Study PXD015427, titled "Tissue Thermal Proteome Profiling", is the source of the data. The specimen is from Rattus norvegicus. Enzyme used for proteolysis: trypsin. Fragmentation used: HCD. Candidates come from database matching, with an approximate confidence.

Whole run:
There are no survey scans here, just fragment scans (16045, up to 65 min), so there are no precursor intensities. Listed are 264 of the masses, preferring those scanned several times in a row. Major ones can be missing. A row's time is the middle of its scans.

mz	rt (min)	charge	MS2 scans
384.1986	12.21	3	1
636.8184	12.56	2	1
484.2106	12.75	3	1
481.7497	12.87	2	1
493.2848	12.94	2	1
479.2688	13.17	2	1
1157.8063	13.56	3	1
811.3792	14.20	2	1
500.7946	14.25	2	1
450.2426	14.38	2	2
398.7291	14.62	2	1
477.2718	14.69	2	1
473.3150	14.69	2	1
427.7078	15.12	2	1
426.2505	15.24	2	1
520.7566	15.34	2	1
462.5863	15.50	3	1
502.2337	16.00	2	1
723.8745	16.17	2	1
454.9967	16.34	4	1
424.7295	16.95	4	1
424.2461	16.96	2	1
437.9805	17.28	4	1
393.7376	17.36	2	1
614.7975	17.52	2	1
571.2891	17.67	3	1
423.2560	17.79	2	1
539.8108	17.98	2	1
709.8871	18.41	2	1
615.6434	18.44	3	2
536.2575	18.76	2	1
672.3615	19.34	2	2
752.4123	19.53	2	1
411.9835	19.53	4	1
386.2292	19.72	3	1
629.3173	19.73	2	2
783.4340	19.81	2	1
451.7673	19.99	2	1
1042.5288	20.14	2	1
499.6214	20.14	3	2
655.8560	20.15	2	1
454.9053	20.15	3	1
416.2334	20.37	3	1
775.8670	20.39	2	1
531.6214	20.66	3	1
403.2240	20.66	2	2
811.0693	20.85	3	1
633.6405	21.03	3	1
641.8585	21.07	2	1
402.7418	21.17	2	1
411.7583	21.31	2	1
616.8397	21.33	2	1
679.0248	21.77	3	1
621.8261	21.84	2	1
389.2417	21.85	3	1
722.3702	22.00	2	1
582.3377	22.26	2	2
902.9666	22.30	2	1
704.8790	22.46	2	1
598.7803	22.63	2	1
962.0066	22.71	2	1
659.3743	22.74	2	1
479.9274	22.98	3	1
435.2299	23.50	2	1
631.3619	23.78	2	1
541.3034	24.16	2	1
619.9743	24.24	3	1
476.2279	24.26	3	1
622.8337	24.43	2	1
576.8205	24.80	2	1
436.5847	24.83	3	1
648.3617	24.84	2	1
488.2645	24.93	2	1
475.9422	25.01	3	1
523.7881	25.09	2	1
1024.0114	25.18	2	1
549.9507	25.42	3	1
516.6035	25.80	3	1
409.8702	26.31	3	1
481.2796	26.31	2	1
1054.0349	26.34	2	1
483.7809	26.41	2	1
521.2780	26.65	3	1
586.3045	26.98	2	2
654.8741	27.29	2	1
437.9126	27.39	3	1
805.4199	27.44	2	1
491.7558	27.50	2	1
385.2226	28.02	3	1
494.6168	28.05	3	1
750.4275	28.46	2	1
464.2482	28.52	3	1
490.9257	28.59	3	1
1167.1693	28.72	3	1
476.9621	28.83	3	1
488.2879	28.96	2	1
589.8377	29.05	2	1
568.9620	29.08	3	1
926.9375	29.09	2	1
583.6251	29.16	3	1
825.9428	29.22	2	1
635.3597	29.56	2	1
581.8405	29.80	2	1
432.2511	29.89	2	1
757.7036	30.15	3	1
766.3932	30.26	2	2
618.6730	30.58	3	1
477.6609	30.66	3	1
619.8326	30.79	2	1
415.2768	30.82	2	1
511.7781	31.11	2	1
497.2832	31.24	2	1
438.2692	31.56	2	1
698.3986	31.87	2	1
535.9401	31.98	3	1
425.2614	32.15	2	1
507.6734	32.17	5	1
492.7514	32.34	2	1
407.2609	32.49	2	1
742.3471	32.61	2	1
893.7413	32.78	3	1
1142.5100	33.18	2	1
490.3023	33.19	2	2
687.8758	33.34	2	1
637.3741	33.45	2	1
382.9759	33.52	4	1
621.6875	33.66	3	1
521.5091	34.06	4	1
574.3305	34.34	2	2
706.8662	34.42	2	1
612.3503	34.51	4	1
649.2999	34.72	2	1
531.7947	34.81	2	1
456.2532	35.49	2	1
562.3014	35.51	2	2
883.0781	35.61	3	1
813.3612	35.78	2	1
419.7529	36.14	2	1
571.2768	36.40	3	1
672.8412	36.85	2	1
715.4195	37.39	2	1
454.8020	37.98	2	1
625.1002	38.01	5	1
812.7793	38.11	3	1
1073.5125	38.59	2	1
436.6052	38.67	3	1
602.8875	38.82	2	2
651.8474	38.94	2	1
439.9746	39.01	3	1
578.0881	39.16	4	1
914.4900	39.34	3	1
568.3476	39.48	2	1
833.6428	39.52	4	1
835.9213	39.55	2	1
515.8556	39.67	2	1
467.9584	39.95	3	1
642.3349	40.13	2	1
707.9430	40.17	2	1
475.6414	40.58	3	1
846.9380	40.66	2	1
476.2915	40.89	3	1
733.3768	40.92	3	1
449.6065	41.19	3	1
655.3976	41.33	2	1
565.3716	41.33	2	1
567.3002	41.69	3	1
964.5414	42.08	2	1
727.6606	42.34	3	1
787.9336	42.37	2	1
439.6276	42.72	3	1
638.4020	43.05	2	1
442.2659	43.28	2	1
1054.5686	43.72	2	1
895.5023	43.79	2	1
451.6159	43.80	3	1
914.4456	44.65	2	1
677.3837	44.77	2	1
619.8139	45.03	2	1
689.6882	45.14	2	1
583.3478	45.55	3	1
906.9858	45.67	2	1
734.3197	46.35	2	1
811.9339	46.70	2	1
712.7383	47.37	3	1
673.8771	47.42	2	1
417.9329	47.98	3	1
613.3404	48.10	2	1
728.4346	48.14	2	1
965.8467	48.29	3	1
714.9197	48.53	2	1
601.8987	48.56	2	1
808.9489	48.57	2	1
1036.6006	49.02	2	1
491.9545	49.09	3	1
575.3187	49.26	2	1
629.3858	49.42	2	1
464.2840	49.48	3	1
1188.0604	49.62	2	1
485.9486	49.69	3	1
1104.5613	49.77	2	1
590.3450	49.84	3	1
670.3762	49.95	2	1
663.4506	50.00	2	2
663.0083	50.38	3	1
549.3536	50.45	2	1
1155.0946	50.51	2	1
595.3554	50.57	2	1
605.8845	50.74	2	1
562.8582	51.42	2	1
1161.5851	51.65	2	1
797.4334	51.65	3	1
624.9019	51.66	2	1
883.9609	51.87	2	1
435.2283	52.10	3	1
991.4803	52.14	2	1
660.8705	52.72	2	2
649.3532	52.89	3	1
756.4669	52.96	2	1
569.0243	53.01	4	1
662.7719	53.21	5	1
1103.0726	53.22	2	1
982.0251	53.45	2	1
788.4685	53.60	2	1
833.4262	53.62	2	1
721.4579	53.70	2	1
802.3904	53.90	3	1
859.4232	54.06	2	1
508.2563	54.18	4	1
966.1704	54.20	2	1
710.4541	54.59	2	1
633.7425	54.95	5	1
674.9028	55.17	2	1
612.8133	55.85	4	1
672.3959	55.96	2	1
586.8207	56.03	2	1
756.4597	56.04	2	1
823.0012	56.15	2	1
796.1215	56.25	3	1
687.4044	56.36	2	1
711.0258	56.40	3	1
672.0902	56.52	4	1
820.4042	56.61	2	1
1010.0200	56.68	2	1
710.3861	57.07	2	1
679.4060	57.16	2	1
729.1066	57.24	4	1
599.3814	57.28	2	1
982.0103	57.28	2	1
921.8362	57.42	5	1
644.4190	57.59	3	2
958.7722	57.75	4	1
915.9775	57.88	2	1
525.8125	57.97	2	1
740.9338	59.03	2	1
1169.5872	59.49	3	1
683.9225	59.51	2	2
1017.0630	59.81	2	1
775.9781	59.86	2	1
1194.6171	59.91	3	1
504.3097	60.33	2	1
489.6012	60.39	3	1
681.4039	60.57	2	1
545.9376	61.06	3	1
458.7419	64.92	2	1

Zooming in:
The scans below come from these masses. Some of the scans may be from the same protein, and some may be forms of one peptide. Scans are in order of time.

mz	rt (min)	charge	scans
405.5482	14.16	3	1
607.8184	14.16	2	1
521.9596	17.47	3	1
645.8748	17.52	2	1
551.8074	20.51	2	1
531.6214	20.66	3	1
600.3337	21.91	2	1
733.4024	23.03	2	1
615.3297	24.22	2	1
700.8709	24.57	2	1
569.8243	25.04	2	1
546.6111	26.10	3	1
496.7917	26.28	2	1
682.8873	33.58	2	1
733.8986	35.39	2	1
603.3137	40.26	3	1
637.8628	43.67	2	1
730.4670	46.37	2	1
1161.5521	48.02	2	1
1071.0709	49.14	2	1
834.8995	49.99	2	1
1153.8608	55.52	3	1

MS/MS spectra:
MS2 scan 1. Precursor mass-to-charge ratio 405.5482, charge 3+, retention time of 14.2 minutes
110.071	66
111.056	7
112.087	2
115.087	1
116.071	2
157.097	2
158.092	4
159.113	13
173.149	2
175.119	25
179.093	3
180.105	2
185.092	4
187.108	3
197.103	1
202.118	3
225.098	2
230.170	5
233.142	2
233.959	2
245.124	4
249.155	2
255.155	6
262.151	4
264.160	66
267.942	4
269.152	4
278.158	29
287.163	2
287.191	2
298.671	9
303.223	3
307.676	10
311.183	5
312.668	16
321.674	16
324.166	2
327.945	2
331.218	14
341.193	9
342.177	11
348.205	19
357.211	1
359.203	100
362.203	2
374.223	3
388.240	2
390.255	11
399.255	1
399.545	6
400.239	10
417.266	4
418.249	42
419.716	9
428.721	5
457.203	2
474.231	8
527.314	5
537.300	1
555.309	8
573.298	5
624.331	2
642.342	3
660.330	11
Interpretation: [+229.1629]-TSHSVDPSR, probability 0.99
Peak labels:
mz,ion
110.07,imm(H)
112.09,imm(R-NH3)
157.10,int. PS-CO
158.09,y1-NH3
159.11,int. SV-CO
175.12,y1
180.11,y3 2+
185.09,int. PS
187.11,int. SV
197.10,int. SH-CO
225.10,int. SH
230.17,tag ion
245.12,y2-NH3
262.15,y2
269.15,b3-H2O 2+
278.16,b3 2+
303.22,a1
312.67,b4-H2O 2+
321.67,b4 2+
324.17,int. HSV
331.22,b1
341.19,y3-H2O
342.18,y3-NH3
359.20,y3
362.20,b5-H2O 2+
390.26,a2
399.55,precursor-H2O 3+
400.24,b2-H2O
418.25,b2
419.72,b6-H2O 2+
428.72,b6 2+
457.20,y4-NH3
474.23,y4
527.31,a3
537.30,b3-H2O
555.31,b3
573.30,y5
624.33,b4-H2O
642.34,b4
660.33,y6

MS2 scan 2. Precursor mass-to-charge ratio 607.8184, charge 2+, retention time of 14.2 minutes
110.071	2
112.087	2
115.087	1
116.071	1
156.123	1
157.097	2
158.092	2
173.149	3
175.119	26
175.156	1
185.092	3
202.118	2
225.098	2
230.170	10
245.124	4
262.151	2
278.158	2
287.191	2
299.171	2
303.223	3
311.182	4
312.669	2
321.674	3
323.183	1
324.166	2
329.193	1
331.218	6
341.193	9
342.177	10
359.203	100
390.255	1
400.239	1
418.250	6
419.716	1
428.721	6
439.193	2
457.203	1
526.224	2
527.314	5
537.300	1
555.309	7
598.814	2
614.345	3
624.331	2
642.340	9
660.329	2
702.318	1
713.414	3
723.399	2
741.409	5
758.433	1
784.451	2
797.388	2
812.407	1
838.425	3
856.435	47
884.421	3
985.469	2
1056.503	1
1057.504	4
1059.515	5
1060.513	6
Same neutral mass as scan 1, in a different charge state and at about the same time. Shared peaks include that scan's b3, b4, b4 2+, b6 2+, y1, y2, y3 and y6.
Interpretation: [+229.1629]-TSHSVDPSR, probability 0.99
Peak labels:
mz,ion
110.07,imm(H)
112.09,imm(R-NH3)
157.10,int. PS-CO
158.09,y1-NH3
175.12,y1
185.09,int. PS
225.10,int. SH
230.17,tag ion
245.12,y2-NH3
262.15,y2
303.22,a1
312.67,b4-H2O 2+
321.67,b4 2+
324.17,int. HSV
331.22,b1
341.19,y3-H2O
342.18,y3-NH3
359.20,y3
390.26,a2
400.24,b2-H2O
418.25,b2
419.72,b6-H2O 2+
428.72,b6 2+
439.19,int. HSVD
457.20,y4-NH3
527.31,a3
537.30,b3-H2O
555.31,b3
598.81,precursor-H2O 2+
614.35,a4
624.33,b4-H2O
642.34,b4
660.33,y6
713.41,a5
723.40,b5-H2O
741.41,b5
797.39,y7
838.43,b6-H2O
856.44,b6
884.42,y8

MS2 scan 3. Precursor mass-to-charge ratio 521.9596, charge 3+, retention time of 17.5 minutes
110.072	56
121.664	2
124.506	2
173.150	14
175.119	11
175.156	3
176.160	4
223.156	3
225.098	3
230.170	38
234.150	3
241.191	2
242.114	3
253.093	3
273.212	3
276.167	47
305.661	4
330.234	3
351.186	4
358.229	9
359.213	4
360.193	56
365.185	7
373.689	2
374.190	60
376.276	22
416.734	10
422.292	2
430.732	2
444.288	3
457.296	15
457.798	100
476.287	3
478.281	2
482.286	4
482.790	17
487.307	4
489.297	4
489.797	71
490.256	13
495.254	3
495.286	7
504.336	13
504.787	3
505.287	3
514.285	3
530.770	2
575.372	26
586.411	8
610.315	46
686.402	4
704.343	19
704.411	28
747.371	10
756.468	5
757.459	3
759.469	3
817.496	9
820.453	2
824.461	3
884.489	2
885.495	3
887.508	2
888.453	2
Interpretation: [+229.1629]-QHDHLEAQK[+229.1629], probability 0.99
Peak labels:
mz,ion
110.07,imm(H)
230.17,tag ion
305.66,b3 2+
330.23,a1
358.23,b1
365.19,b4-H2O 2+
374.19,b4 2+
376.28,y1
430.73,b5 2+
487.31,y2-NH3
495.25,b6 2+
495.29,b2
504.34,y2
530.77,b7 2+
575.37,y3
610.32,b3
686.40,y4-H2O
704.41,y4
747.37,b4
817.50,y5

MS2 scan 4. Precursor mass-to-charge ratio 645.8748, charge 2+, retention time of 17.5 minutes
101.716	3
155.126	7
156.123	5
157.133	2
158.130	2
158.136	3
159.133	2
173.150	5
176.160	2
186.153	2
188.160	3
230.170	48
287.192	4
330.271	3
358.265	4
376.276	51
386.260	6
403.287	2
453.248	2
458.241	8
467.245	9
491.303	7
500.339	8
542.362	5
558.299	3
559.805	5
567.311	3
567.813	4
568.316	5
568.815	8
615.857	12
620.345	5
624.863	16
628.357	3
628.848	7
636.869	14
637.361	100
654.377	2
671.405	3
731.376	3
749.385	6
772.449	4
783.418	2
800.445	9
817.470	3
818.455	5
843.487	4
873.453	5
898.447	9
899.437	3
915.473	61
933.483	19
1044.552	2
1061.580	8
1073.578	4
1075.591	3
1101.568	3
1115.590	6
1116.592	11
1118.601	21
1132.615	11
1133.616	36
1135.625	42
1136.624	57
Interpretation: [+229.1629]-GVREEDK[+229.1629], probability 0.99
Peak labels:
mz,ion
230.17,tag ion
287.19,b1
358.27,a2
376.28,y1
386.26,b2
453.25,y5 2+
458.24,b6 2+
491.30,y2
542.36,b3
620.35,y3
636.87,precursor-H2O 2+
637.36,precursor-NH3 2+
654.38,b4-NH3
671.41,b4
731.38,y4-H2O
749.39,y4
772.45,a5
783.42,b5-NH3
800.45,b5
898.45,b6-NH3
915.47,b6

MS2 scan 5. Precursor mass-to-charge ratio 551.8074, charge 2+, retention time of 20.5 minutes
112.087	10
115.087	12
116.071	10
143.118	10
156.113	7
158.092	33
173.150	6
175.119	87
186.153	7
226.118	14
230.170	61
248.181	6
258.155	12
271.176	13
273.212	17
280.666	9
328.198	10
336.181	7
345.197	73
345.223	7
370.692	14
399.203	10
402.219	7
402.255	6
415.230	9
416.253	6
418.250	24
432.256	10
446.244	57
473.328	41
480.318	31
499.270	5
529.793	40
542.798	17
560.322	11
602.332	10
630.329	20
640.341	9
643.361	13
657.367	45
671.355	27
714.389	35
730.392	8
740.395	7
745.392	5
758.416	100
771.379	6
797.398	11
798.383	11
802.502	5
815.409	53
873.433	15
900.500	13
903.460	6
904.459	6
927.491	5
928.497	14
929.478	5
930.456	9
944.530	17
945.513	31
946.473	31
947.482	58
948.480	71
Interpretation: [+229.1629]-DTPQSGLR, probability 0.99
Peak labels:
mz,ion
112.09,imm(R-NH3)
158.09,y1-NH3
175.12,y1
226.12,int. PQ
230.17,tag ion
271.18,y2-NH3
328.20,y3-NH3
345.20,b1
345.22,y3
415.23,y4-NH3
418.25,a2
432.26,y4
446.24,b2
542.80,precursor-H2O 2+
640.34,y6-NH3
643.36,a4
657.37,y6
671.36,b4
758.42,y7
797.40,b6-H2O
798.38,b6-NH3
815.41,b6
900.50,a7
928.50,b7

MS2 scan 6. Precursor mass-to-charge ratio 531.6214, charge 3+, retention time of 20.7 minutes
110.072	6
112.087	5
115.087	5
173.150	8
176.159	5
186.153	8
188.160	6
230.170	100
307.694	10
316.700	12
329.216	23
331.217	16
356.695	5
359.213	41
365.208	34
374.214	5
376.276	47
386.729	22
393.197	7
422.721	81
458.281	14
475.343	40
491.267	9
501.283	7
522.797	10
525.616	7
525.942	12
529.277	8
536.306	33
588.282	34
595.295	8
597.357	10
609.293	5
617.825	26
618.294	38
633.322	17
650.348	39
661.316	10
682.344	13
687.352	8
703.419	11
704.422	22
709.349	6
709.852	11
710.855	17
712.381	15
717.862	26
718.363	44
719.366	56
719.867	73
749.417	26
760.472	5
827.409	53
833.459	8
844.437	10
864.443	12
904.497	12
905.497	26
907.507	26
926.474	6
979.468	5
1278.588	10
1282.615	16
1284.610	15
Interpretation: [+229.1629]-EVRN[+0.9840]DVNC[+57.0215]K[+229.1629], probability 0.99
Peak labels:
mz,ion
112.09,imm(R-NH3)
230.17,tag ion
307.69,b3 2+
331.22,a1
356.70,b4-NH3 2+
359.21,b1
365.21,b4 2+
376.28,y1
422.72,b5 2+
458.28,b2
525.62,precursor-H2O 3+
525.94,precursor-NH3 3+
529.28,b7 2+
536.31,y2
597.36,b3-NH3
609.29,b8 2+
617.83,y8 2+
633.32,y3-NH3
650.35,y3
712.38,b4-NH3
749.42,y4
827.41,b5-NH3
844.44,b5
864.44,y5
926.47,b6-NH3
979.47,y6

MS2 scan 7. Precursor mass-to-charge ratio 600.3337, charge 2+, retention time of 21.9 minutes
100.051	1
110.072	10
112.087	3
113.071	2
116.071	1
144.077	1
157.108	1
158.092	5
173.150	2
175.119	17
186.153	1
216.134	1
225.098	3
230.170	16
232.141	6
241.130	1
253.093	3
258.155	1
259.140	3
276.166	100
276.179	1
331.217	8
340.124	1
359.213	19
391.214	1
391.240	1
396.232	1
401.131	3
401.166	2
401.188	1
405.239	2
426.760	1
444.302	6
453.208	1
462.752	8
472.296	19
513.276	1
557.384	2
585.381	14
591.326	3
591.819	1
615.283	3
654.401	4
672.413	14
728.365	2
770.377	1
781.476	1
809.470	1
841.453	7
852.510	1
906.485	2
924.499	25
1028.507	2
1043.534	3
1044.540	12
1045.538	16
Interpretation: [+229.1629]-EIISHDTR, probability 0.99
Peak labels:
mz,ion
110.07,imm(H)
112.09,imm(R-NH3)
157.11,y1-H2O
158.09,y1-NH3
175.12,y1
225.10,int. SH
230.17,tag ion
253.09,int. HD
258.16,y2-H2O
259.14,y2-NH3
276.17,y2
331.22,a1
340.12,int. SHD
359.21,b1
396.23,b5-H2O 2+
405.24,b5 2+
444.30,a2
453.21,int. ISHD
462.75,b6 2+
472.30,b2
513.28,b7 2+
557.38,a3
585.38,b3
591.33,precursor-H2O 2+
591.82,precursor-NH3 2+
615.28,y5
654.40,b4-H2O
672.41,b4
728.37,y6
781.48,a5
809.47,b5
841.45,y7
906.49,b6-H2O
924.50,b6

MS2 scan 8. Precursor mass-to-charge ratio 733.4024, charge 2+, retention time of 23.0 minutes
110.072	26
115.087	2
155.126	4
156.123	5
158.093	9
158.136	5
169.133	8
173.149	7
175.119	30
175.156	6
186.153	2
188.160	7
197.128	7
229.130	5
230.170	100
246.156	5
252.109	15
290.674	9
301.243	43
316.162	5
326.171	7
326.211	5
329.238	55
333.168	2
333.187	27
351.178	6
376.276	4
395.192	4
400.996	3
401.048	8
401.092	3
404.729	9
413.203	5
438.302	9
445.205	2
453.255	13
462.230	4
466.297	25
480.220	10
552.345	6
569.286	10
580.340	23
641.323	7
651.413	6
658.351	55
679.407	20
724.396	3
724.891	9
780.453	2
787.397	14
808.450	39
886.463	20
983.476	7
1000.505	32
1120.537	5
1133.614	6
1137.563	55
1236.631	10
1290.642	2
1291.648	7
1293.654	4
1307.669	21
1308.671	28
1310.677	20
Interpretation: [+229.1629]-VHNVEPVESAR, probability 0.99
Peak labels:
mz,ion
110.07,imm(H)
158.09,y1-NH3
169.13,int. PV-CO
175.12,y1
197.13,int. PV
229.13,y2-NH3
230.17,tag ion
246.16,y2
252.11,int. HN
301.24,a1
316.16,y3-NH3
326.17,int. VEP
329.24,b1
333.19,y3
351.18,int. HNV
404.73,b5 2+
413.20,int. PVES
438.30,a2
445.21,y4-NH3
453.26,b6 2+
462.23,y4
466.30,b2
480.22,int. HNVE
552.35,a3
569.29,y10 2+
580.34,b3
641.32,y6-NH3
651.41,a4
658.35,y6
679.41,b4
724.40,precursor-H2O 2+
724.89,precursor-NH3 2+
780.45,a5
787.40,y7
808.45,b5
886.46,y8
983.48,y9-NH3
1000.51,y9
1120.54,y10-NH3
1133.61,b8
1137.56,y10

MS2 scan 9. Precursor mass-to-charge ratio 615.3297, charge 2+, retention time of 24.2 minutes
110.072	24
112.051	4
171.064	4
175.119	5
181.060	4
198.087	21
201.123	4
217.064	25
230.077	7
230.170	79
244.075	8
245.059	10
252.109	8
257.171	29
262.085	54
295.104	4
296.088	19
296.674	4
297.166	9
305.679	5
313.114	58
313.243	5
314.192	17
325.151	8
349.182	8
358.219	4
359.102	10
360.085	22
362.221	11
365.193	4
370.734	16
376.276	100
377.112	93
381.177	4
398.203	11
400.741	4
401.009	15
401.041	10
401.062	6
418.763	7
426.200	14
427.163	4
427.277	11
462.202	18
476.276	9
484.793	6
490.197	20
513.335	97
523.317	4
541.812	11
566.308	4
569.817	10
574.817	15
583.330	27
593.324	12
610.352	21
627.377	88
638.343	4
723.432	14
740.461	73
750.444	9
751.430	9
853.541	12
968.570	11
Interpretation: M[+15.9949]NDILNHK[+229.1629], probability 0.99
Peak labels:
mz,ion
110.07,imm(H)
198.09,b2-CH4SO
230.08,int. ND
230.17,tag ion
244.08,b2-H2O
245.06,b2-NH3
252.11,int. NH
262.09,b2
313.11,b3-CH4SO
359.10,b3-H2O
360.09,b3-NH3
362.22,y4-NH3 2+
365.19,int. LNH
370.73,y4 2+
376.28,y1
377.11,b3
418.76,y5-NH3 2+
426.20,b4-CH4SO
427.28,y5 2+
462.20,a4
476.28,y6-NH3 2+
484.79,y6 2+
490.20,b4
513.34,y2
541.81,y7 2+
583.33,precursor-CH4SO 2+
610.35,y3-NH3
627.38,y3
723.43,y4-NH3
740.46,y4
853.54,y5
968.57,y6

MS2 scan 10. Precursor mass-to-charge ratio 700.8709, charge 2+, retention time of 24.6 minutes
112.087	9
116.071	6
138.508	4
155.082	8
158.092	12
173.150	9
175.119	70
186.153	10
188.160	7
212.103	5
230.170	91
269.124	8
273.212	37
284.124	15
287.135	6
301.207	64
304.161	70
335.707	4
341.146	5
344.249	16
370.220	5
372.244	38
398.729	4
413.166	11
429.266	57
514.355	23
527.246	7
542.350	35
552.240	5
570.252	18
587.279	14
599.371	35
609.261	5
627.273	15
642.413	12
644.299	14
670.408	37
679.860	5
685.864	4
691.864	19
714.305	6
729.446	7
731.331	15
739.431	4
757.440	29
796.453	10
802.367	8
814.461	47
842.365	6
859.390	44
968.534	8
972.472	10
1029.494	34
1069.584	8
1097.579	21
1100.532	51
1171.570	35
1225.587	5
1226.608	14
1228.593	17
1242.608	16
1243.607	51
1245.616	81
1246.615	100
Interpretation: [+229.1629]-AAGIGASGPGEER, probability 0.99
Peak labels:
mz,ion
112.09,imm(R-NH3)
155.08,int. GP
158.09,y1-NH3
175.12,y1
212.10,int. GPG
230.17,tag ion
273.21,a1
284.12,int. PGE
287.14,y2-NH3
301.21,b1
304.16,y2
341.15,int. GPGE
344.25,a2
372.24,b2
413.17,int. PGEE
429.27,b3
514.36,a4
542.35,b4
570.25,y5-NH3
587.28,y5
599.37,b5
627.27,y6-NH3
642.41,a6
644.30,y6
670.41,b6
691.86,precursor-H2O 2+
714.31,y7-NH3
729.45,a7
731.33,y7
739.43,b7-H2O
757.44,b7
796.45,b8-H2O
802.37,y8
814.46,b8
842.37,y9-NH3
859.39,y9
968.53,b10
972.47,y10
1029.49,y11
1069.58,a11
1097.58,b11
1100.53,y12

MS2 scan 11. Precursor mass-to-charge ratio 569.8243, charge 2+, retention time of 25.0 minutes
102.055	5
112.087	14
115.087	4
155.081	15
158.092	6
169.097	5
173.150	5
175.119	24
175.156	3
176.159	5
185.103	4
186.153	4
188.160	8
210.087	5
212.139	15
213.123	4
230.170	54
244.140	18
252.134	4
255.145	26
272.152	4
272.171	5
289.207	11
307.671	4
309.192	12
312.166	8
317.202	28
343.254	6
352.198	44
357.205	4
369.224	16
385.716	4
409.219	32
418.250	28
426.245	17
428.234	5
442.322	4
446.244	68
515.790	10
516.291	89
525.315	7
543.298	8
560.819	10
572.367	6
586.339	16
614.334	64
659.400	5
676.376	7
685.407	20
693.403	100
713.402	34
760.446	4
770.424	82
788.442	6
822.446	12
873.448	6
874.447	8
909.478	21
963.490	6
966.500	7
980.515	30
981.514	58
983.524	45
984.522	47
Interpretation: [+229.1629]-SEPAVGPPR, probability 0.99
Peak labels:
mz,ion
102.06,imm(E)
112.09,imm(R-NH3)
155.08,int. GP
158.09,y1-NH3
169.10,int. PA
175.12,y1
230.17,tag ion
252.13,int. GPP
255.15,y2-NH3
272.17,y2
289.21,a1
317.20,b1
352.20,y3-NH3
369.22,y3
409.22,y4-NH3
418.25,a2
426.25,y4
428.23,b2-H2O
446.24,b2
525.32,y5
543.30,b3
560.82,precursor-H2O 2+
586.34,a4
614.33,b4
676.38,y7-NH3
685.41,a5
693.40,y7
713.40,b5
770.42,b6
822.45,y8

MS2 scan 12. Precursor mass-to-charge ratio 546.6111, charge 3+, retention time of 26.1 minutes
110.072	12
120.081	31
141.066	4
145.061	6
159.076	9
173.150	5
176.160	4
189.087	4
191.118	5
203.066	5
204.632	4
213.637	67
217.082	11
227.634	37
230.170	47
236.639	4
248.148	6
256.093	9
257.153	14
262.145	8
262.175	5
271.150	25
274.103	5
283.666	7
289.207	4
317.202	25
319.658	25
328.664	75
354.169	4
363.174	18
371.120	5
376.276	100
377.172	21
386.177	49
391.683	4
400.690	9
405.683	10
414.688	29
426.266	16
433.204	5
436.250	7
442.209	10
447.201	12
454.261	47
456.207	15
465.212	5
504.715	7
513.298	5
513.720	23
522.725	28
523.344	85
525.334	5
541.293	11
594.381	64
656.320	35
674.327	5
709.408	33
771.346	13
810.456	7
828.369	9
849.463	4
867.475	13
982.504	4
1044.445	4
Interpretation: [+229.1629]-SHSDN[+0.9840]GTDAFK[+229.1629], probability 0.99
Peak labels:
mz,ion
110.07,imm(H)
120.08,imm(F)
141.07,int. GT-H2O
159.08,int. GT
189.09,int. TD-CO
203.07,int. SD
217.08,int. TD
227.63,b2 2+
230.17,tag ion
256.09,int. N[+0.9840]GT-H2O
262.15,b3-H2O 2+
262.18,y2 2+
271.15,b3 2+
274.10,int. N[+0.9840]GT
289.21,a1
317.20,b1
319.66,b4-H2O 2+
328.66,b4 2+
376.28,y1
377.17,b5-H2O 2+
386.18,b5 2+
405.68,b6-H2O 2+
414.69,b6 2+
426.27,a2
436.25,b2-H2O
454.26,b2
456.21,b7-H2O 2+
465.21,b7 2+
513.30,a3
513.72,b8-H2O 2+
522.73,b8 2+
523.34,y2
541.29,b3
594.38,y3
656.32,b4
709.41,y4
771.35,b5
810.46,y5
828.37,b6
849.46,y6-H2O
867.48,y6
982.50,y7
1044.45,b8

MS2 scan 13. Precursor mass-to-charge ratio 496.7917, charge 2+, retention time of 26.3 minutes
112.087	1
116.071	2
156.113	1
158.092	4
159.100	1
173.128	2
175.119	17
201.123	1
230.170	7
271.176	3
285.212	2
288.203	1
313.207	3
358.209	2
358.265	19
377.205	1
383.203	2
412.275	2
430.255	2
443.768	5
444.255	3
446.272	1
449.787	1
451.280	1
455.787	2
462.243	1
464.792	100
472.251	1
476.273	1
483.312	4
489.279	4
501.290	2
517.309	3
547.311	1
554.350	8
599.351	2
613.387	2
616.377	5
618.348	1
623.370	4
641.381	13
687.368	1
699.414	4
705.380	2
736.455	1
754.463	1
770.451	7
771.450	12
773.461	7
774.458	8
Interpretation: [+229.1629]-M[+15.9949]VAASIR, probability 0.99
Peak labels:
mz,ion
112.09,imm(R-NH3)
158.09,y1-NH3
175.12,y1
230.17,tag ion
271.18,y2-NH3
288.20,y2
358.21,y3-NH3
377.21,b1
412.28,b2-CH4SO
446.27,y4
464.79,precursor-CH4SO 2+
476.27,b2
483.31,b3-CH4SO
517.31,y5
547.31,b3
554.35,b4-CH4SO
599.35,y6-NH3
616.38,y6
618.35,b4
641.38,b5-CH4SO
687.37,b5-H2O
705.38,b5
754.46,b6-CH4SO

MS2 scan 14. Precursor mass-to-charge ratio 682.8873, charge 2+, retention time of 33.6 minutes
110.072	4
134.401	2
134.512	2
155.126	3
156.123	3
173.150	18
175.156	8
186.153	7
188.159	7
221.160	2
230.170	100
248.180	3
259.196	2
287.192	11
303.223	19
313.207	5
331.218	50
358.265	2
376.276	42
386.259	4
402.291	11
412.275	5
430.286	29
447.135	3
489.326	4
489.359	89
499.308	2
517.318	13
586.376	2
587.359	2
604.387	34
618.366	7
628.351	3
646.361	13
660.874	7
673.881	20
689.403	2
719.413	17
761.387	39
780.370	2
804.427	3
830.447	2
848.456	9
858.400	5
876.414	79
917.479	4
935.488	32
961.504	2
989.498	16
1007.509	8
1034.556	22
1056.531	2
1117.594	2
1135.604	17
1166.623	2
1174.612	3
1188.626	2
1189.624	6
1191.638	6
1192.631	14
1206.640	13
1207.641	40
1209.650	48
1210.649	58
Interpretation: [+229.1629]-TVSEDDLK[+229.1629], probability 0.99
Peak labels:
mz,ion
230.17,tag ion
303.22,a1
331.22,b1
358.27,y1-H2O
376.28,y1
402.29,a2
412.28,b2-H2O
430.29,b2
447.14,int. SEDD
489.33,a3
489.36,y2
499.31,b3-H2O
517.32,b3
586.38,y3-H2O
587.36,y3-NH3
604.39,y3
618.37,a4
628.35,b4-H2O
646.36,b4
673.88,precursor-H2O 2+
719.41,y4
761.39,b5
830.45,y5-H2O
848.46,y5
858.40,b6-H2O
876.41,b6
917.48,y6-H2O
935.49,y6
961.50,a7
989.50,b7
1034.56,y7

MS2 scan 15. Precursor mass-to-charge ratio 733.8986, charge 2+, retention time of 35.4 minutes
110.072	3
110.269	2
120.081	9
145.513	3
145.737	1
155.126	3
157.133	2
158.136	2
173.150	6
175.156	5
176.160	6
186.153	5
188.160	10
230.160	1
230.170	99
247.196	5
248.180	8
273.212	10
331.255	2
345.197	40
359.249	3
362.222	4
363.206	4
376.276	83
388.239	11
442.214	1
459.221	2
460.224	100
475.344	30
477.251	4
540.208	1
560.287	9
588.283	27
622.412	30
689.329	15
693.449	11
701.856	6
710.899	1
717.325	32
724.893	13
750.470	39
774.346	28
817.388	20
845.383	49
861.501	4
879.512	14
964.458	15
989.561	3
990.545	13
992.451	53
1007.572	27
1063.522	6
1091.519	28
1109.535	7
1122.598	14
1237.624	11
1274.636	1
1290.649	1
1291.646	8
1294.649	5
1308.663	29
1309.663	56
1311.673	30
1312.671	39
Interpretation: [+229.1629]-DDQEGAFVK[+229.1629], probability 0.99
Peak labels:
mz,ion
120.08,imm(F)
230.17,tag ion
345.20,b1
359.25,y1-NH3
376.28,y1
442.21,b2-H2O
460.22,b2
475.34,y2
560.29,a3
588.28,b3
622.41,y3
689.33,a4
693.45,y4
717.33,b4
724.89,precursor-H2O 2+
750.47,y5
774.35,b5
817.39,a6
845.38,b6
861.50,y6-H2O
879.51,y6
964.46,a7
989.56,y7-H2O
990.55,y7-NH3
992.45,b7
1007.57,y7
1063.52,a8
1091.52,b8
1122.60,y8

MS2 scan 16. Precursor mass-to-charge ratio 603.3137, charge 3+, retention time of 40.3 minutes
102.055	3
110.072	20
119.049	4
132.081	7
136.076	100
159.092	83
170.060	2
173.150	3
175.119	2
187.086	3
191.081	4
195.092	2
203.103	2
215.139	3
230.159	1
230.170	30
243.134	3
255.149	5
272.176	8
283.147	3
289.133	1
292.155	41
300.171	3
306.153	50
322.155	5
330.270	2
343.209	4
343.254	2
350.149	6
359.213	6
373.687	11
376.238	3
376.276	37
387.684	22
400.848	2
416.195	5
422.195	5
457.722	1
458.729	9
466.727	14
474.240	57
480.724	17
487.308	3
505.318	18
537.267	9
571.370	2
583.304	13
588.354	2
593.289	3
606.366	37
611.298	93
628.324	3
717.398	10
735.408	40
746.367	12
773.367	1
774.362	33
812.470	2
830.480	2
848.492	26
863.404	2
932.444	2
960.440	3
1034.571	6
Interpretation: [+229.1629]-EDHYWLETEK[+229.1629], probability 0.99
Peak labels:
mz,ion
102.06,imm(E)
110.07,imm(H)
136.08,imm(Y)
159.09,imm(W)
215.14,int. LE-CO
230.17,tag ion
243.13,int. LE
272.18,int. WL-CO
300.17,int. WL
306.15,b3 2+
322.16,int. YW-CO
350.15,int. YW
359.21,b1
376.28,y1
387.68,b4 2+
474.24,b2
480.72,b5 2+
487.31,y2-H2O
505.32,y2
537.27,b6 2+
583.30,a3
588.35,y3-H2O
593.29,b3-H2O
606.37,y3
611.30,b3
717.40,y4-H2O
735.41,y4
746.37,a4
774.36,b4
830.48,y5-H2O
848.49,y5
932.44,a5
960.44,b5
1034.57,y6

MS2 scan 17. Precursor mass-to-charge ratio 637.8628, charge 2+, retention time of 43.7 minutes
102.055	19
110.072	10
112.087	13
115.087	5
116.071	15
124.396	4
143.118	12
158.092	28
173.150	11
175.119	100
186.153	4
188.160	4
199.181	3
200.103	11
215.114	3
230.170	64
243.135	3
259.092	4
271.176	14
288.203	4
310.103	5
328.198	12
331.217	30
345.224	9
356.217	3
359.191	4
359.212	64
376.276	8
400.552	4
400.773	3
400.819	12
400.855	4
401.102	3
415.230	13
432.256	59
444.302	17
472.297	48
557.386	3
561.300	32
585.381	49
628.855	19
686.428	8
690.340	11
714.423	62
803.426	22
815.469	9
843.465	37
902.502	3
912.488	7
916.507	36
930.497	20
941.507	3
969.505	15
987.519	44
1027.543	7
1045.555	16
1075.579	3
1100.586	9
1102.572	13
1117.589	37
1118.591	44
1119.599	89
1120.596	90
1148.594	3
Interpretation: [+229.1629]-ELLEESGLR, probability 0.99
Peak labels:
mz,ion
102.06,imm(E)
112.09,imm(R-NH3)
158.09,y1-NH3
175.12,y1
230.17,tag ion
243.14,int. LE
259.09,int. EE
271.18,y2-NH3
288.20,y2
328.20,y3-NH3
331.22,a1
345.22,y3
356.22,int. LLE
359.21,b1
415.23,y4-NH3
432.26,y4
444.30,a2
472.30,b2
557.39,a3
561.30,y5
585.38,b3
628.86,precursor-H2O 2+
686.43,a4
690.34,y6
714.42,b4
803.43,y7
815.47,a5
843.47,b5
902.50,a6
912.49,b6-H2O
916.51,y8
930.50,b6
969.51,b7-H2O
987.52,b7

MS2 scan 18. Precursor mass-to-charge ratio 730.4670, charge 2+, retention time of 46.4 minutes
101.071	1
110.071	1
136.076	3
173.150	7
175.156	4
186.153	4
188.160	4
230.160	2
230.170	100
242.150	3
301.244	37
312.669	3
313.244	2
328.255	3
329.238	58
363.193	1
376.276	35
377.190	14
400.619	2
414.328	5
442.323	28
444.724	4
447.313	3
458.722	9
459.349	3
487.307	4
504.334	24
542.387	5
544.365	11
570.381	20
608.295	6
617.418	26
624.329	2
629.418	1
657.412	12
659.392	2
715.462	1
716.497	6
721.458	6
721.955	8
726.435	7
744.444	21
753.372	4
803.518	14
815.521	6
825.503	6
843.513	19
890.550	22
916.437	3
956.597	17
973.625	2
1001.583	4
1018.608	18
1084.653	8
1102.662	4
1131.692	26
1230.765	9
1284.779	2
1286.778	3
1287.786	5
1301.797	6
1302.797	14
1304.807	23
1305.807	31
Interpretation: [+229.1629]-VLQSSVLQK[+229.1629], probability 0.99
Peak labels:
mz,ion
101.07,imm(Q)
230.17,tag ion
242.15,int. LQ
301.24,a1
329.24,b1
376.28,y1
414.33,a2
442.32,b2
487.31,y2-NH3
504.33,y2
542.39,a3
570.38,b3
617.42,y3
629.42,a4
657.41,b4
721.46,precursor-H2O 2+
721.96,precursor-NH3 2+
726.44,b5-H2O
744.44,b5
803.52,y5
815.52,a6
825.50,b6-H2O
843.51,b6
890.55,y6
956.60,b7
1001.58,y7-NH3
1018.61,y7
1084.65,b8
1131.69,y8

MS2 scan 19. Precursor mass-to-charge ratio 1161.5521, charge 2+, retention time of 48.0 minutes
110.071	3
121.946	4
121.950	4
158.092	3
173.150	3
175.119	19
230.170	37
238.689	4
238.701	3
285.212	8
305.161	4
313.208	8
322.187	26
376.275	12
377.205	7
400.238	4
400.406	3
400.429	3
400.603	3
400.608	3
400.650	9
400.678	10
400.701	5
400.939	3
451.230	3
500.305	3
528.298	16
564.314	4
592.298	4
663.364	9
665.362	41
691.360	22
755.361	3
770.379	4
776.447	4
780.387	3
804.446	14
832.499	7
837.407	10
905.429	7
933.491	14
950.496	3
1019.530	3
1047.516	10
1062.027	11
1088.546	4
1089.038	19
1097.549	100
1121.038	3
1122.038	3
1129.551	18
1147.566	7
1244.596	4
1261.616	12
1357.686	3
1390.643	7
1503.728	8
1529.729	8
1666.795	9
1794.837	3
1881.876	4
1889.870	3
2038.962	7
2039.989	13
Interpretation: [+229.1629]-M[+15.9949]SQYLENM[+15.9949]NIGDTIEFR, probability 0.99
Peak labels:
mz,ion
158.09,y1-NH3
175.12,y1
230.17,tag ion
305.16,y2-NH3
322.19,y2
377.21,b1
400.24,b2-CH4SO
451.23,y3
528.30,b3-CH4SO
564.31,y4
592.30,b3
665.36,y5
691.36,b4-CH4SO
755.36,b4
780.39,y6
804.45,b5-CH4SO
837.41,y7
933.49,b6-CH4SO
950.50,y8
1047.52,y9-NH3
1129.55,precursor-CH4SO 2+
1261.62,y11-CH4SO

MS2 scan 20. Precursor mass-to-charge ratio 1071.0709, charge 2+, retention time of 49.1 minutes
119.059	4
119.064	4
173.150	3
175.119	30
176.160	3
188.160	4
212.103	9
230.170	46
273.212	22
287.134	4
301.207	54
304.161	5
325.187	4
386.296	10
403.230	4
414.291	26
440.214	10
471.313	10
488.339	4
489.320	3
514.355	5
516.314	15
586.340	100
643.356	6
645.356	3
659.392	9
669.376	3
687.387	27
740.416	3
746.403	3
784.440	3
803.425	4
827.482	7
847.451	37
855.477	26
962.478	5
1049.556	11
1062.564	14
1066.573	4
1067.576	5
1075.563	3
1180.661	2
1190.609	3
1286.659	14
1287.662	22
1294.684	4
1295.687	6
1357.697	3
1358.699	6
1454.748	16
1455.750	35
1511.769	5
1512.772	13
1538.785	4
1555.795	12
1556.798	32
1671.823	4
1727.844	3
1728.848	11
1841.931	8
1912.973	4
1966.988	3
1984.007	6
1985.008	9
Interpretation: [+229.1629]-ALGDTPAPNIDTTELVER, probability 0.99
Peak labels:
mz,ion
175.12,y1
212.10,int. PN
230.17,tag ion
273.21,a1
287.13,y2-NH3
301.21,b1
304.16,y2
325.19,int. PNI
386.30,a2
403.23,y3
414.29,b2
440.21,int. PNID
471.31,b3
516.31,y4
586.34,b4
645.36,y5
659.39,a5
669.38,b5-H2O
687.39,b5
746.40,y6
784.44,b6
827.48,a7
847.45,y7
855.48,b7
962.48,y8
1062.56,precursor-NH3 2+
1066.57,b9
1067.58,b9 M+1
1075.56,y9
1286.66,y11
1287.66,y11 M+1
1294.68,b11
1357.70,y12
1454.75,y13
1555.80,y14
1727.84,y16

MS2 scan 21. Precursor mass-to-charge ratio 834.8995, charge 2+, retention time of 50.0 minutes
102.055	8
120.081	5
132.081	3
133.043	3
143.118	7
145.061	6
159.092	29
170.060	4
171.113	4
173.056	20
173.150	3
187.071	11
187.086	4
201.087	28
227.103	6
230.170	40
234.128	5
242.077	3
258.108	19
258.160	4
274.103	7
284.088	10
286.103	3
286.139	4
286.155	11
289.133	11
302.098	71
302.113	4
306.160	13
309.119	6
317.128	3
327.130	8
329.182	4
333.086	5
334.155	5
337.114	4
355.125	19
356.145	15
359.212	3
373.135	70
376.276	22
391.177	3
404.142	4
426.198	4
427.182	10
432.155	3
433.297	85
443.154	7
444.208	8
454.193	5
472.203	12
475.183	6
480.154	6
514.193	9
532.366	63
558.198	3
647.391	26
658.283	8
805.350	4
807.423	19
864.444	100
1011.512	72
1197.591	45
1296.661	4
Interpretation: DGEAVWFGC[+57.0215]DVGK[+229.1629], probability 0.99
Peak labels:
mz,ion
102.06,imm(E)
120.08,imm(F)
133.04,imm(C(cam))
143.12,int. AV-CO
145.06,a2
159.09,imm(W)
171.11,int. AV
173.06,b2
187.07,int. GE
201.09,int. EA
230.17,tag ion
258.11,int. GEA
258.16,int. VW-CO
274.10,a3
284.09,b3-H2O
286.16,int. VW
302.10,b3
306.16,int. WF-CO
333.09,int. GC[+57.0215]D
334.16,int. WF
355.13,b4-H2O
373.14,b4
376.28,y1
391.18,int. WFG
432.16,int. GC[+57.0215]DV
433.30,y2
444.21,a5
454.19,b5-H2O
472.20,b5
480.15,int. FGC[+57.0215]D
532.37,y3
647.39,y4
658.28,b6
805.35,b7
807.42,y5
864.44,y6
1011.51,y7
1197.59,y8
1296.66,y9

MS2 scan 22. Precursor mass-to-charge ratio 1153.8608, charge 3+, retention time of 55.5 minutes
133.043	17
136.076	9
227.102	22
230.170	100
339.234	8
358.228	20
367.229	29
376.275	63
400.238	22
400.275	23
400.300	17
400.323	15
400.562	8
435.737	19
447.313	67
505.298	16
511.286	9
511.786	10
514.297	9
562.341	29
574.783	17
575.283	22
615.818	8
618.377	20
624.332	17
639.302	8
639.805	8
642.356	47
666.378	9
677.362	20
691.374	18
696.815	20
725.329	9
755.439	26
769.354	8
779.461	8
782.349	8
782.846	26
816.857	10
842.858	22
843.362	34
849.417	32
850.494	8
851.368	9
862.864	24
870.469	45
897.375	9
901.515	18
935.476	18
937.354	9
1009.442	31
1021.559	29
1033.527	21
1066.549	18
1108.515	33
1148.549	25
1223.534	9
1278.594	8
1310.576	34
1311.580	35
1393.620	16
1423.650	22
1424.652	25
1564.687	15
Interpretation: [+229.1629]-HFQIDYDEDGNC[+57.0215]SLIISDVC[+57.0215]GDDDAK[+229.1629], probability 0.99
Peak labels:
mz,ion
133.04,imm(C(cam))
136.08,imm(Y)
230.17,tag ion
339.23,a1
367.23,b1
376.28,y1
435.74,b5 2+
447.31,y2
514.30,b2
562.34,y3
574.78,b7 2+
575.28,b7 2+ M+1
639.30,b8 2+
639.81,b8 2+ M+1
642.36,b3
677.36,y4
696.82,b9 2+
725.33,b10 2+
755.44,b4
782.35,b11 2+
849.42,y6
870.47,b5
897.38,b13-NH3 2+
1009.44,y7
1033.53,b6
1108.52,y8
1148.55,b7
1223.53,y9
1310.58,y10
1311.58,y10 M+1
1423.65,y11
1424.65,y11 M+1

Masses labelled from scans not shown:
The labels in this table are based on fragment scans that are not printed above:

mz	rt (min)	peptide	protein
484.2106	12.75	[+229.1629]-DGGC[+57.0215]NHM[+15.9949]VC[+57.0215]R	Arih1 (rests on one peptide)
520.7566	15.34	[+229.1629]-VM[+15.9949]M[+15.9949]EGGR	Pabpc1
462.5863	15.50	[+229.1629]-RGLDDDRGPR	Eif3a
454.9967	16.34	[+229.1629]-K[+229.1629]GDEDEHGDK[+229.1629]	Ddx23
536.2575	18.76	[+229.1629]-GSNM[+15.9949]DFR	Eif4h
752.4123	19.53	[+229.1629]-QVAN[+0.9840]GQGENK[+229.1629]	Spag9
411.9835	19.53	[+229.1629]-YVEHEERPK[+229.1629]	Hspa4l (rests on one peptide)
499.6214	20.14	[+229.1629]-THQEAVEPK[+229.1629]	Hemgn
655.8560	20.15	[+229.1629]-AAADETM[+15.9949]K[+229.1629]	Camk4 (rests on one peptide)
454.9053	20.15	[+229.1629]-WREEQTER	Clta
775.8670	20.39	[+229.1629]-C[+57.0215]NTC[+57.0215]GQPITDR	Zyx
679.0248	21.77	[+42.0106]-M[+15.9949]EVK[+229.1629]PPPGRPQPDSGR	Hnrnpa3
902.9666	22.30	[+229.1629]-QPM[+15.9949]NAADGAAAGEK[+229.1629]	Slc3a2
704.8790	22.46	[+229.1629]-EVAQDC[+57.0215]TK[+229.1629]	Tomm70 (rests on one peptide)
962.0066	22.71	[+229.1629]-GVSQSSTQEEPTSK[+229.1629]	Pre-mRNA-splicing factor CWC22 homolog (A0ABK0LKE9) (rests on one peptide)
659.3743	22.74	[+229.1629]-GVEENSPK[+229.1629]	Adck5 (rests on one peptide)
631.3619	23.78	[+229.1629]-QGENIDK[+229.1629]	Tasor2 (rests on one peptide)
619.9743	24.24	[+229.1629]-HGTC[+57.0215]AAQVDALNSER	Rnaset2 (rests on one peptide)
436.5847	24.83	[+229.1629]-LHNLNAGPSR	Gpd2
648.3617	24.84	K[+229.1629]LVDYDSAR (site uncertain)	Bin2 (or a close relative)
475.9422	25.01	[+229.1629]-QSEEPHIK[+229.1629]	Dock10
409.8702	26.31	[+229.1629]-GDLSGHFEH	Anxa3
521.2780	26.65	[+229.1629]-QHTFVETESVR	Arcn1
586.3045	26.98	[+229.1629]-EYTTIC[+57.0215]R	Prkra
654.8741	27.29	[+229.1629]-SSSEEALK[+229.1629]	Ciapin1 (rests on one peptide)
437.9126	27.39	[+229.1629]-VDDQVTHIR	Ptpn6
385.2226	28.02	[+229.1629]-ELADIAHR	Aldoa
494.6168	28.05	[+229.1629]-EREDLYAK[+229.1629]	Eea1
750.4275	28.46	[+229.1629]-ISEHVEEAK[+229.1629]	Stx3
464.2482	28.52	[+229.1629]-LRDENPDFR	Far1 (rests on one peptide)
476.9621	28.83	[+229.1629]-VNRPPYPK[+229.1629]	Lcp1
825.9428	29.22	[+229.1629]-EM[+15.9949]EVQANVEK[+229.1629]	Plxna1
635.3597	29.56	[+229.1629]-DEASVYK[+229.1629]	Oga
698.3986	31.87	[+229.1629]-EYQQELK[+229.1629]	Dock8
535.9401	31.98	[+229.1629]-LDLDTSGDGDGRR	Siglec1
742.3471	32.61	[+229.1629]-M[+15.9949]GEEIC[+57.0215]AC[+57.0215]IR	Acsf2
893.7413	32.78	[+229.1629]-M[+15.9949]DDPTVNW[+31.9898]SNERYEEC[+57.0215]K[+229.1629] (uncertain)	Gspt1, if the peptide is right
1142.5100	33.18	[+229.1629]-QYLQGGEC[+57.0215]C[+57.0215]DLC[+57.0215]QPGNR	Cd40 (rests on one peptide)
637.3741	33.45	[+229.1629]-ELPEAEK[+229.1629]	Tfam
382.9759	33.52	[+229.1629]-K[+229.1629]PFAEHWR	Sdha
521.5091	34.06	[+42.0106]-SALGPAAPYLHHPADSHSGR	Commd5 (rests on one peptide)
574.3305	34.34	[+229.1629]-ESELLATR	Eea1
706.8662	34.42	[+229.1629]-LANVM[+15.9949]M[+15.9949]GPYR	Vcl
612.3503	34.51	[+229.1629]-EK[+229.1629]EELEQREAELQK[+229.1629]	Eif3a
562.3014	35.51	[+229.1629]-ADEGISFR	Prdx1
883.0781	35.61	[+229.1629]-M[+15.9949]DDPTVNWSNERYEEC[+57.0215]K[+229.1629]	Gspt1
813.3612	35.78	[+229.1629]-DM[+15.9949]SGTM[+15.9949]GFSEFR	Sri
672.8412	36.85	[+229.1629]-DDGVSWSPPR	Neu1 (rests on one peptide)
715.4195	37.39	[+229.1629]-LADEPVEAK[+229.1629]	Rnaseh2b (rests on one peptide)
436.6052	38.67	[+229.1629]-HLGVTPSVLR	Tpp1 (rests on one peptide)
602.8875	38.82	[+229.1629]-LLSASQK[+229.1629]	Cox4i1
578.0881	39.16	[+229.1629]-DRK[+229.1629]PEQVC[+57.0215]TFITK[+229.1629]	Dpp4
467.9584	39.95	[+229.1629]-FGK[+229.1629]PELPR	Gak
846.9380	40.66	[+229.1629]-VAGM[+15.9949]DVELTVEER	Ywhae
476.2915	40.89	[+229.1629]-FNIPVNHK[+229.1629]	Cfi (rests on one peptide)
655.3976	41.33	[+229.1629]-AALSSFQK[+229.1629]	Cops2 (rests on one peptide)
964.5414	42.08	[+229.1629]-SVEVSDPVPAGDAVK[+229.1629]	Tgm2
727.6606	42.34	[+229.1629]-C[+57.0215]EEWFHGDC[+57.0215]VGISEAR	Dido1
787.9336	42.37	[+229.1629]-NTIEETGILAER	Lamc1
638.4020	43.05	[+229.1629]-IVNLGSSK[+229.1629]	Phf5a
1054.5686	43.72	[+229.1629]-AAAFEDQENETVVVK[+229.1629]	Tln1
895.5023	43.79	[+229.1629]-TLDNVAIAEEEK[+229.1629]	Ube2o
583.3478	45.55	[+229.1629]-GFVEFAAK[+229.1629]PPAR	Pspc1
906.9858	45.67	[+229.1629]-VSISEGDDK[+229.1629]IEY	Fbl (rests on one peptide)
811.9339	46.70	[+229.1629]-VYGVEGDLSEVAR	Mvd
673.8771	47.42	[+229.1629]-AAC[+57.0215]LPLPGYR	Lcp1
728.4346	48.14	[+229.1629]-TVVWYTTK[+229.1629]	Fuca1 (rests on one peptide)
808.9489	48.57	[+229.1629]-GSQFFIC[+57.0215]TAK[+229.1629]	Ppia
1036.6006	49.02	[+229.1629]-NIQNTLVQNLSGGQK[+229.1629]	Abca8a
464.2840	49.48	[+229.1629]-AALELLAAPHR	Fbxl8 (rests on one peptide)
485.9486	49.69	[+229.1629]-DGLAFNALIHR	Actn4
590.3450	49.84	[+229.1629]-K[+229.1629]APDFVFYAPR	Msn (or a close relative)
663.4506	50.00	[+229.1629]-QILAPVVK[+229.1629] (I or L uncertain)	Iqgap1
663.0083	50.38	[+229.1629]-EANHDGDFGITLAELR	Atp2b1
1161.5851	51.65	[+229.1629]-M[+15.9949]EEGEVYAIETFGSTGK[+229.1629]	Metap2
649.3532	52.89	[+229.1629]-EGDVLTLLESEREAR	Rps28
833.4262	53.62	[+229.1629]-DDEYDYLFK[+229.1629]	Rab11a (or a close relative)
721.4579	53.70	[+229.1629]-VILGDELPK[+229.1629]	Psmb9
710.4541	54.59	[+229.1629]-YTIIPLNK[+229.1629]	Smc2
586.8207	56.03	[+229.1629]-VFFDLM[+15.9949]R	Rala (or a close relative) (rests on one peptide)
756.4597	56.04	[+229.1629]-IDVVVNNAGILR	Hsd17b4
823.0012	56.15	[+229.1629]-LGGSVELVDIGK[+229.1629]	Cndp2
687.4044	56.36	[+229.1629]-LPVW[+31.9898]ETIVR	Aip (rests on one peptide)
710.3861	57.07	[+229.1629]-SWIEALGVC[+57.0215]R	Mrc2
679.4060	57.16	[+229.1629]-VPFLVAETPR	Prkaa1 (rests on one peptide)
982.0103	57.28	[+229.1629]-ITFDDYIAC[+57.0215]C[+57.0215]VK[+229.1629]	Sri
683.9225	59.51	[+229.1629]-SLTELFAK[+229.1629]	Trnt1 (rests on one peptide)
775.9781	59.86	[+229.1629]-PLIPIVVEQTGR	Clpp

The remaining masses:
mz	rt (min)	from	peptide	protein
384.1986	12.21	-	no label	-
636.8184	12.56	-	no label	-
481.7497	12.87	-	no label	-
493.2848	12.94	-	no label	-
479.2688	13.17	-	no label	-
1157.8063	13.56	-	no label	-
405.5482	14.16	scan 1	[+229.1629]-TSHSVDPSR	Mylk
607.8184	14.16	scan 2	[+229.1629]-TSHSVDPSR	Mylk
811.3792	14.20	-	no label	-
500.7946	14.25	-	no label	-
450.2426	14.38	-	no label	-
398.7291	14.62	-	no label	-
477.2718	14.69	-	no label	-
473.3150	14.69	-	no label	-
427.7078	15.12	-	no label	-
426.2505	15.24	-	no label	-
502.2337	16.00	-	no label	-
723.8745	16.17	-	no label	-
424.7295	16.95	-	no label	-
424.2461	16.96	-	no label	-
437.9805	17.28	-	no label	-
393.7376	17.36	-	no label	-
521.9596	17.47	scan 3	[+229.1629]-QHDHLEAQK[+229.1629]	Nucb2
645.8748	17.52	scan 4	[+229.1629]-GVREEDK[+229.1629]	Mylk
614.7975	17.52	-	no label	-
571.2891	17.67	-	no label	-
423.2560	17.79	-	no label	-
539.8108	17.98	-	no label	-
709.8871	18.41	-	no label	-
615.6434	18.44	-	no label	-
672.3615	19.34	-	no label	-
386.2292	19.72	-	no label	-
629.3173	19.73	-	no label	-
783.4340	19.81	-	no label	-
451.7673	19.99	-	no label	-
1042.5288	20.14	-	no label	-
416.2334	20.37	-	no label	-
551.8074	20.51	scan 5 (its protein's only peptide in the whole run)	[+229.1629]-DTPQSGLR	Tmx1 (rests on one peptide)
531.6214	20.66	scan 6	[+229.1629]-EVRN[+0.9840]DVNC[+57.0215]K[+229.1629]	Mylk
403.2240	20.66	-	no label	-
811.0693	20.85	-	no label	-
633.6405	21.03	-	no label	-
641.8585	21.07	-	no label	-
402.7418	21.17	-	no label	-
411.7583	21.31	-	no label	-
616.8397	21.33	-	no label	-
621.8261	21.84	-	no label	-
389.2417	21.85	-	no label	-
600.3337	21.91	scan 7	[+229.1629]-EIISHDTR	Cyb5r3
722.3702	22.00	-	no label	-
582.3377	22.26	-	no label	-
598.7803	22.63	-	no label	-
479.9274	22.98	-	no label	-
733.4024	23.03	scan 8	[+229.1629]-VHNVEPVESAR	Nucb2
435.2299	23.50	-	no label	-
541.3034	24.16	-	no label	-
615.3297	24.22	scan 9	M[+15.9949]NDILNHK[+229.1629]	Blmh
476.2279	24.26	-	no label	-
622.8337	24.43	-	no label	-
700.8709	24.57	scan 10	[+229.1629]-AAGIGASGPGEER	Mylk
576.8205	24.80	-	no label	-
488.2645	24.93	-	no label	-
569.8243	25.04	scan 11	[+229.1629]-SEPAVGPPR	Sorbs2
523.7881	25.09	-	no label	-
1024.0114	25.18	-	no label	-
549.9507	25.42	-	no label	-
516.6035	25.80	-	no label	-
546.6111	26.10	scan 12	[+229.1629]-SHSDN[+0.9840]GTDAFK[+229.1629]	Sorbs2
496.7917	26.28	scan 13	[+229.1629]-M[+15.9949]VAASIR	Blmh
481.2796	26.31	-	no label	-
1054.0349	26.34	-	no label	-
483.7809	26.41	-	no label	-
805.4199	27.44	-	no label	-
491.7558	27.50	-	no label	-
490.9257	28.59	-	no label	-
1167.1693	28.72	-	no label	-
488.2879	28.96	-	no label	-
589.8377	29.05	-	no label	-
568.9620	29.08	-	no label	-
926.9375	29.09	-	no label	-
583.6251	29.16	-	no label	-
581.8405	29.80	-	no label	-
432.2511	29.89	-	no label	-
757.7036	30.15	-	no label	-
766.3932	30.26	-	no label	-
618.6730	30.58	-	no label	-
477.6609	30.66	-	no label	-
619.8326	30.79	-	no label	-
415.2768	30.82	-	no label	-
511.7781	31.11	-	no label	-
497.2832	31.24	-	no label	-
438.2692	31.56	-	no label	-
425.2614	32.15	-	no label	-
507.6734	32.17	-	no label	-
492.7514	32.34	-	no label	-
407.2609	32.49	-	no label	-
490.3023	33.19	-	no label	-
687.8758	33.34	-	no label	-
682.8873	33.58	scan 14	[+229.1629]-TVSEDDLK[+229.1629]	Mylk
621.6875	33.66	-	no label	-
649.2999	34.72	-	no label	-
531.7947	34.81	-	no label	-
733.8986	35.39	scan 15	[+229.1629]-DDQEGAFVK[+229.1629]	Blmh
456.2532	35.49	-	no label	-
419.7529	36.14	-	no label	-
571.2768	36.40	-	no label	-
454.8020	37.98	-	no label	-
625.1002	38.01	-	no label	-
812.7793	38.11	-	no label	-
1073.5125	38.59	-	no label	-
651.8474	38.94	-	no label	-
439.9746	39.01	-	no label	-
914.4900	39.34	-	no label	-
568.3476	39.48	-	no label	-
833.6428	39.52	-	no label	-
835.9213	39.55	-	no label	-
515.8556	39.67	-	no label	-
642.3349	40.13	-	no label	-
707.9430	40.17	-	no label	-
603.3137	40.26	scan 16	[+229.1629]-EDHYWLETEK[+229.1629]	Anpep
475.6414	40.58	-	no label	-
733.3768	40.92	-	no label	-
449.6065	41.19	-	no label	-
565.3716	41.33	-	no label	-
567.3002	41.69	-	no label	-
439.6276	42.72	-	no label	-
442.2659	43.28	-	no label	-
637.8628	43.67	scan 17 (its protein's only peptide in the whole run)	[+229.1629]-ELLEESGLR	Nudt1 (rests on one peptide)
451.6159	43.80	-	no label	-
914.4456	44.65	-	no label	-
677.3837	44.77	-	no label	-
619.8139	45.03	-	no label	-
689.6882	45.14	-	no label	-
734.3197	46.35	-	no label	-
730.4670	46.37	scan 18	[+229.1629]-VLQSSVLQK[+229.1629]	Mylk
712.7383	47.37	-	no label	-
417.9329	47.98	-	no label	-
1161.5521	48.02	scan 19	[+229.1629]-M[+15.9949]SQYLENM[+15.9949]NIGDTIEFR	Cyb5r3
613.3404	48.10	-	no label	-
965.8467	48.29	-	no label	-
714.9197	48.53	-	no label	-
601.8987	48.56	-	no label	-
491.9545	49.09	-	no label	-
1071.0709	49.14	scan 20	[+229.1629]-ALGDTPAPNIDTTELVER	Anpep
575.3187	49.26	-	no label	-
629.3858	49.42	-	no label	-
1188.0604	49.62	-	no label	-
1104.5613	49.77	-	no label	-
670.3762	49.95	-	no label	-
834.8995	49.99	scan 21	DGEAVWFGC[+57.0215]DVGK[+229.1629]	Blmh
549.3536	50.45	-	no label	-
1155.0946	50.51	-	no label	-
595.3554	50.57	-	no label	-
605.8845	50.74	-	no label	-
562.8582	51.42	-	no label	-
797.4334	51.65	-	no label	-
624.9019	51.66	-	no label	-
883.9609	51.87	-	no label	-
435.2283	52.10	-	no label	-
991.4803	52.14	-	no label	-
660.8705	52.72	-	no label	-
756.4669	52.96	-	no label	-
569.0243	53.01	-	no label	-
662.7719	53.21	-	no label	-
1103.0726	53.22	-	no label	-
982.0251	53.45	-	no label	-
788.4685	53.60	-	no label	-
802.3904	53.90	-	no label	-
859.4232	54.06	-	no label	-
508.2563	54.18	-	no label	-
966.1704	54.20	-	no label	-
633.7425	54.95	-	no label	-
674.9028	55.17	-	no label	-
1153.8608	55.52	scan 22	[+229.1629]-HFQIDYDEDGNC[+57.0215]SLIISDVC[+57.0215]GDDDAK[+229.1629]	Mylk
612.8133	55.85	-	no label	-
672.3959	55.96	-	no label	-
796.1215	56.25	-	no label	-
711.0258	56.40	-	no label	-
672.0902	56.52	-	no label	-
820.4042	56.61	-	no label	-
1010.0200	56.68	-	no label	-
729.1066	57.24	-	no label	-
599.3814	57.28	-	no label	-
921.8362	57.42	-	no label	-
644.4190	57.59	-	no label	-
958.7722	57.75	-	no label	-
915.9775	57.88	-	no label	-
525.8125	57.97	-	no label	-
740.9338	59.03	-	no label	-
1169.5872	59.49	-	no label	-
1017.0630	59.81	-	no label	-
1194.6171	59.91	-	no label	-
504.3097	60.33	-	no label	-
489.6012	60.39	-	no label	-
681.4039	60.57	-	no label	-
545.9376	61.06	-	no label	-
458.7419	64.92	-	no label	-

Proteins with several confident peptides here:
- Scans 1, 2, 4, 6, 10, 14, 18 and 22: 7 peptides of Myosin light chain kinase, smooth muscle (Mylk, D3ZFU9). These scans cover residues 24-32, 104-110, 330-338, 356-368, 905-912, 1113-1121 and 1897-1922 of its 1961 residues.
- Scans 3 and 8: 2 peptides of Nucleobindin-2 (Nucb2, Q9JI85). These scans cover residues 34-44 and 378-386 of its 420 residues.
- Scans 7 and 19: 2 peptides of NADH-cytochrome b5 reductase 3 (Cyb5r3, P20070). These scans cover residues 51-58 and 127-143 of its 301 residues.
- Scans 9, 13, 15 and 21: 4 peptides of Bleomycin hydrolase (Blmh, P70645). These scans cover residues 177-184, 311-330 and 383-391 of its 454 residues.
- Scans 11 and 12: 2 peptides of Sorbin and SH3 domain-containing protein 2 (Sorbs2, O35413). These scans cover residues 252-262 and 354-362 of its 1196 residues.
- Scans 16 and 20: 2 peptides of Aminopeptidase N (Anpep, P15684). These scans cover residues 141-158 and 596-605 of its 965 residues.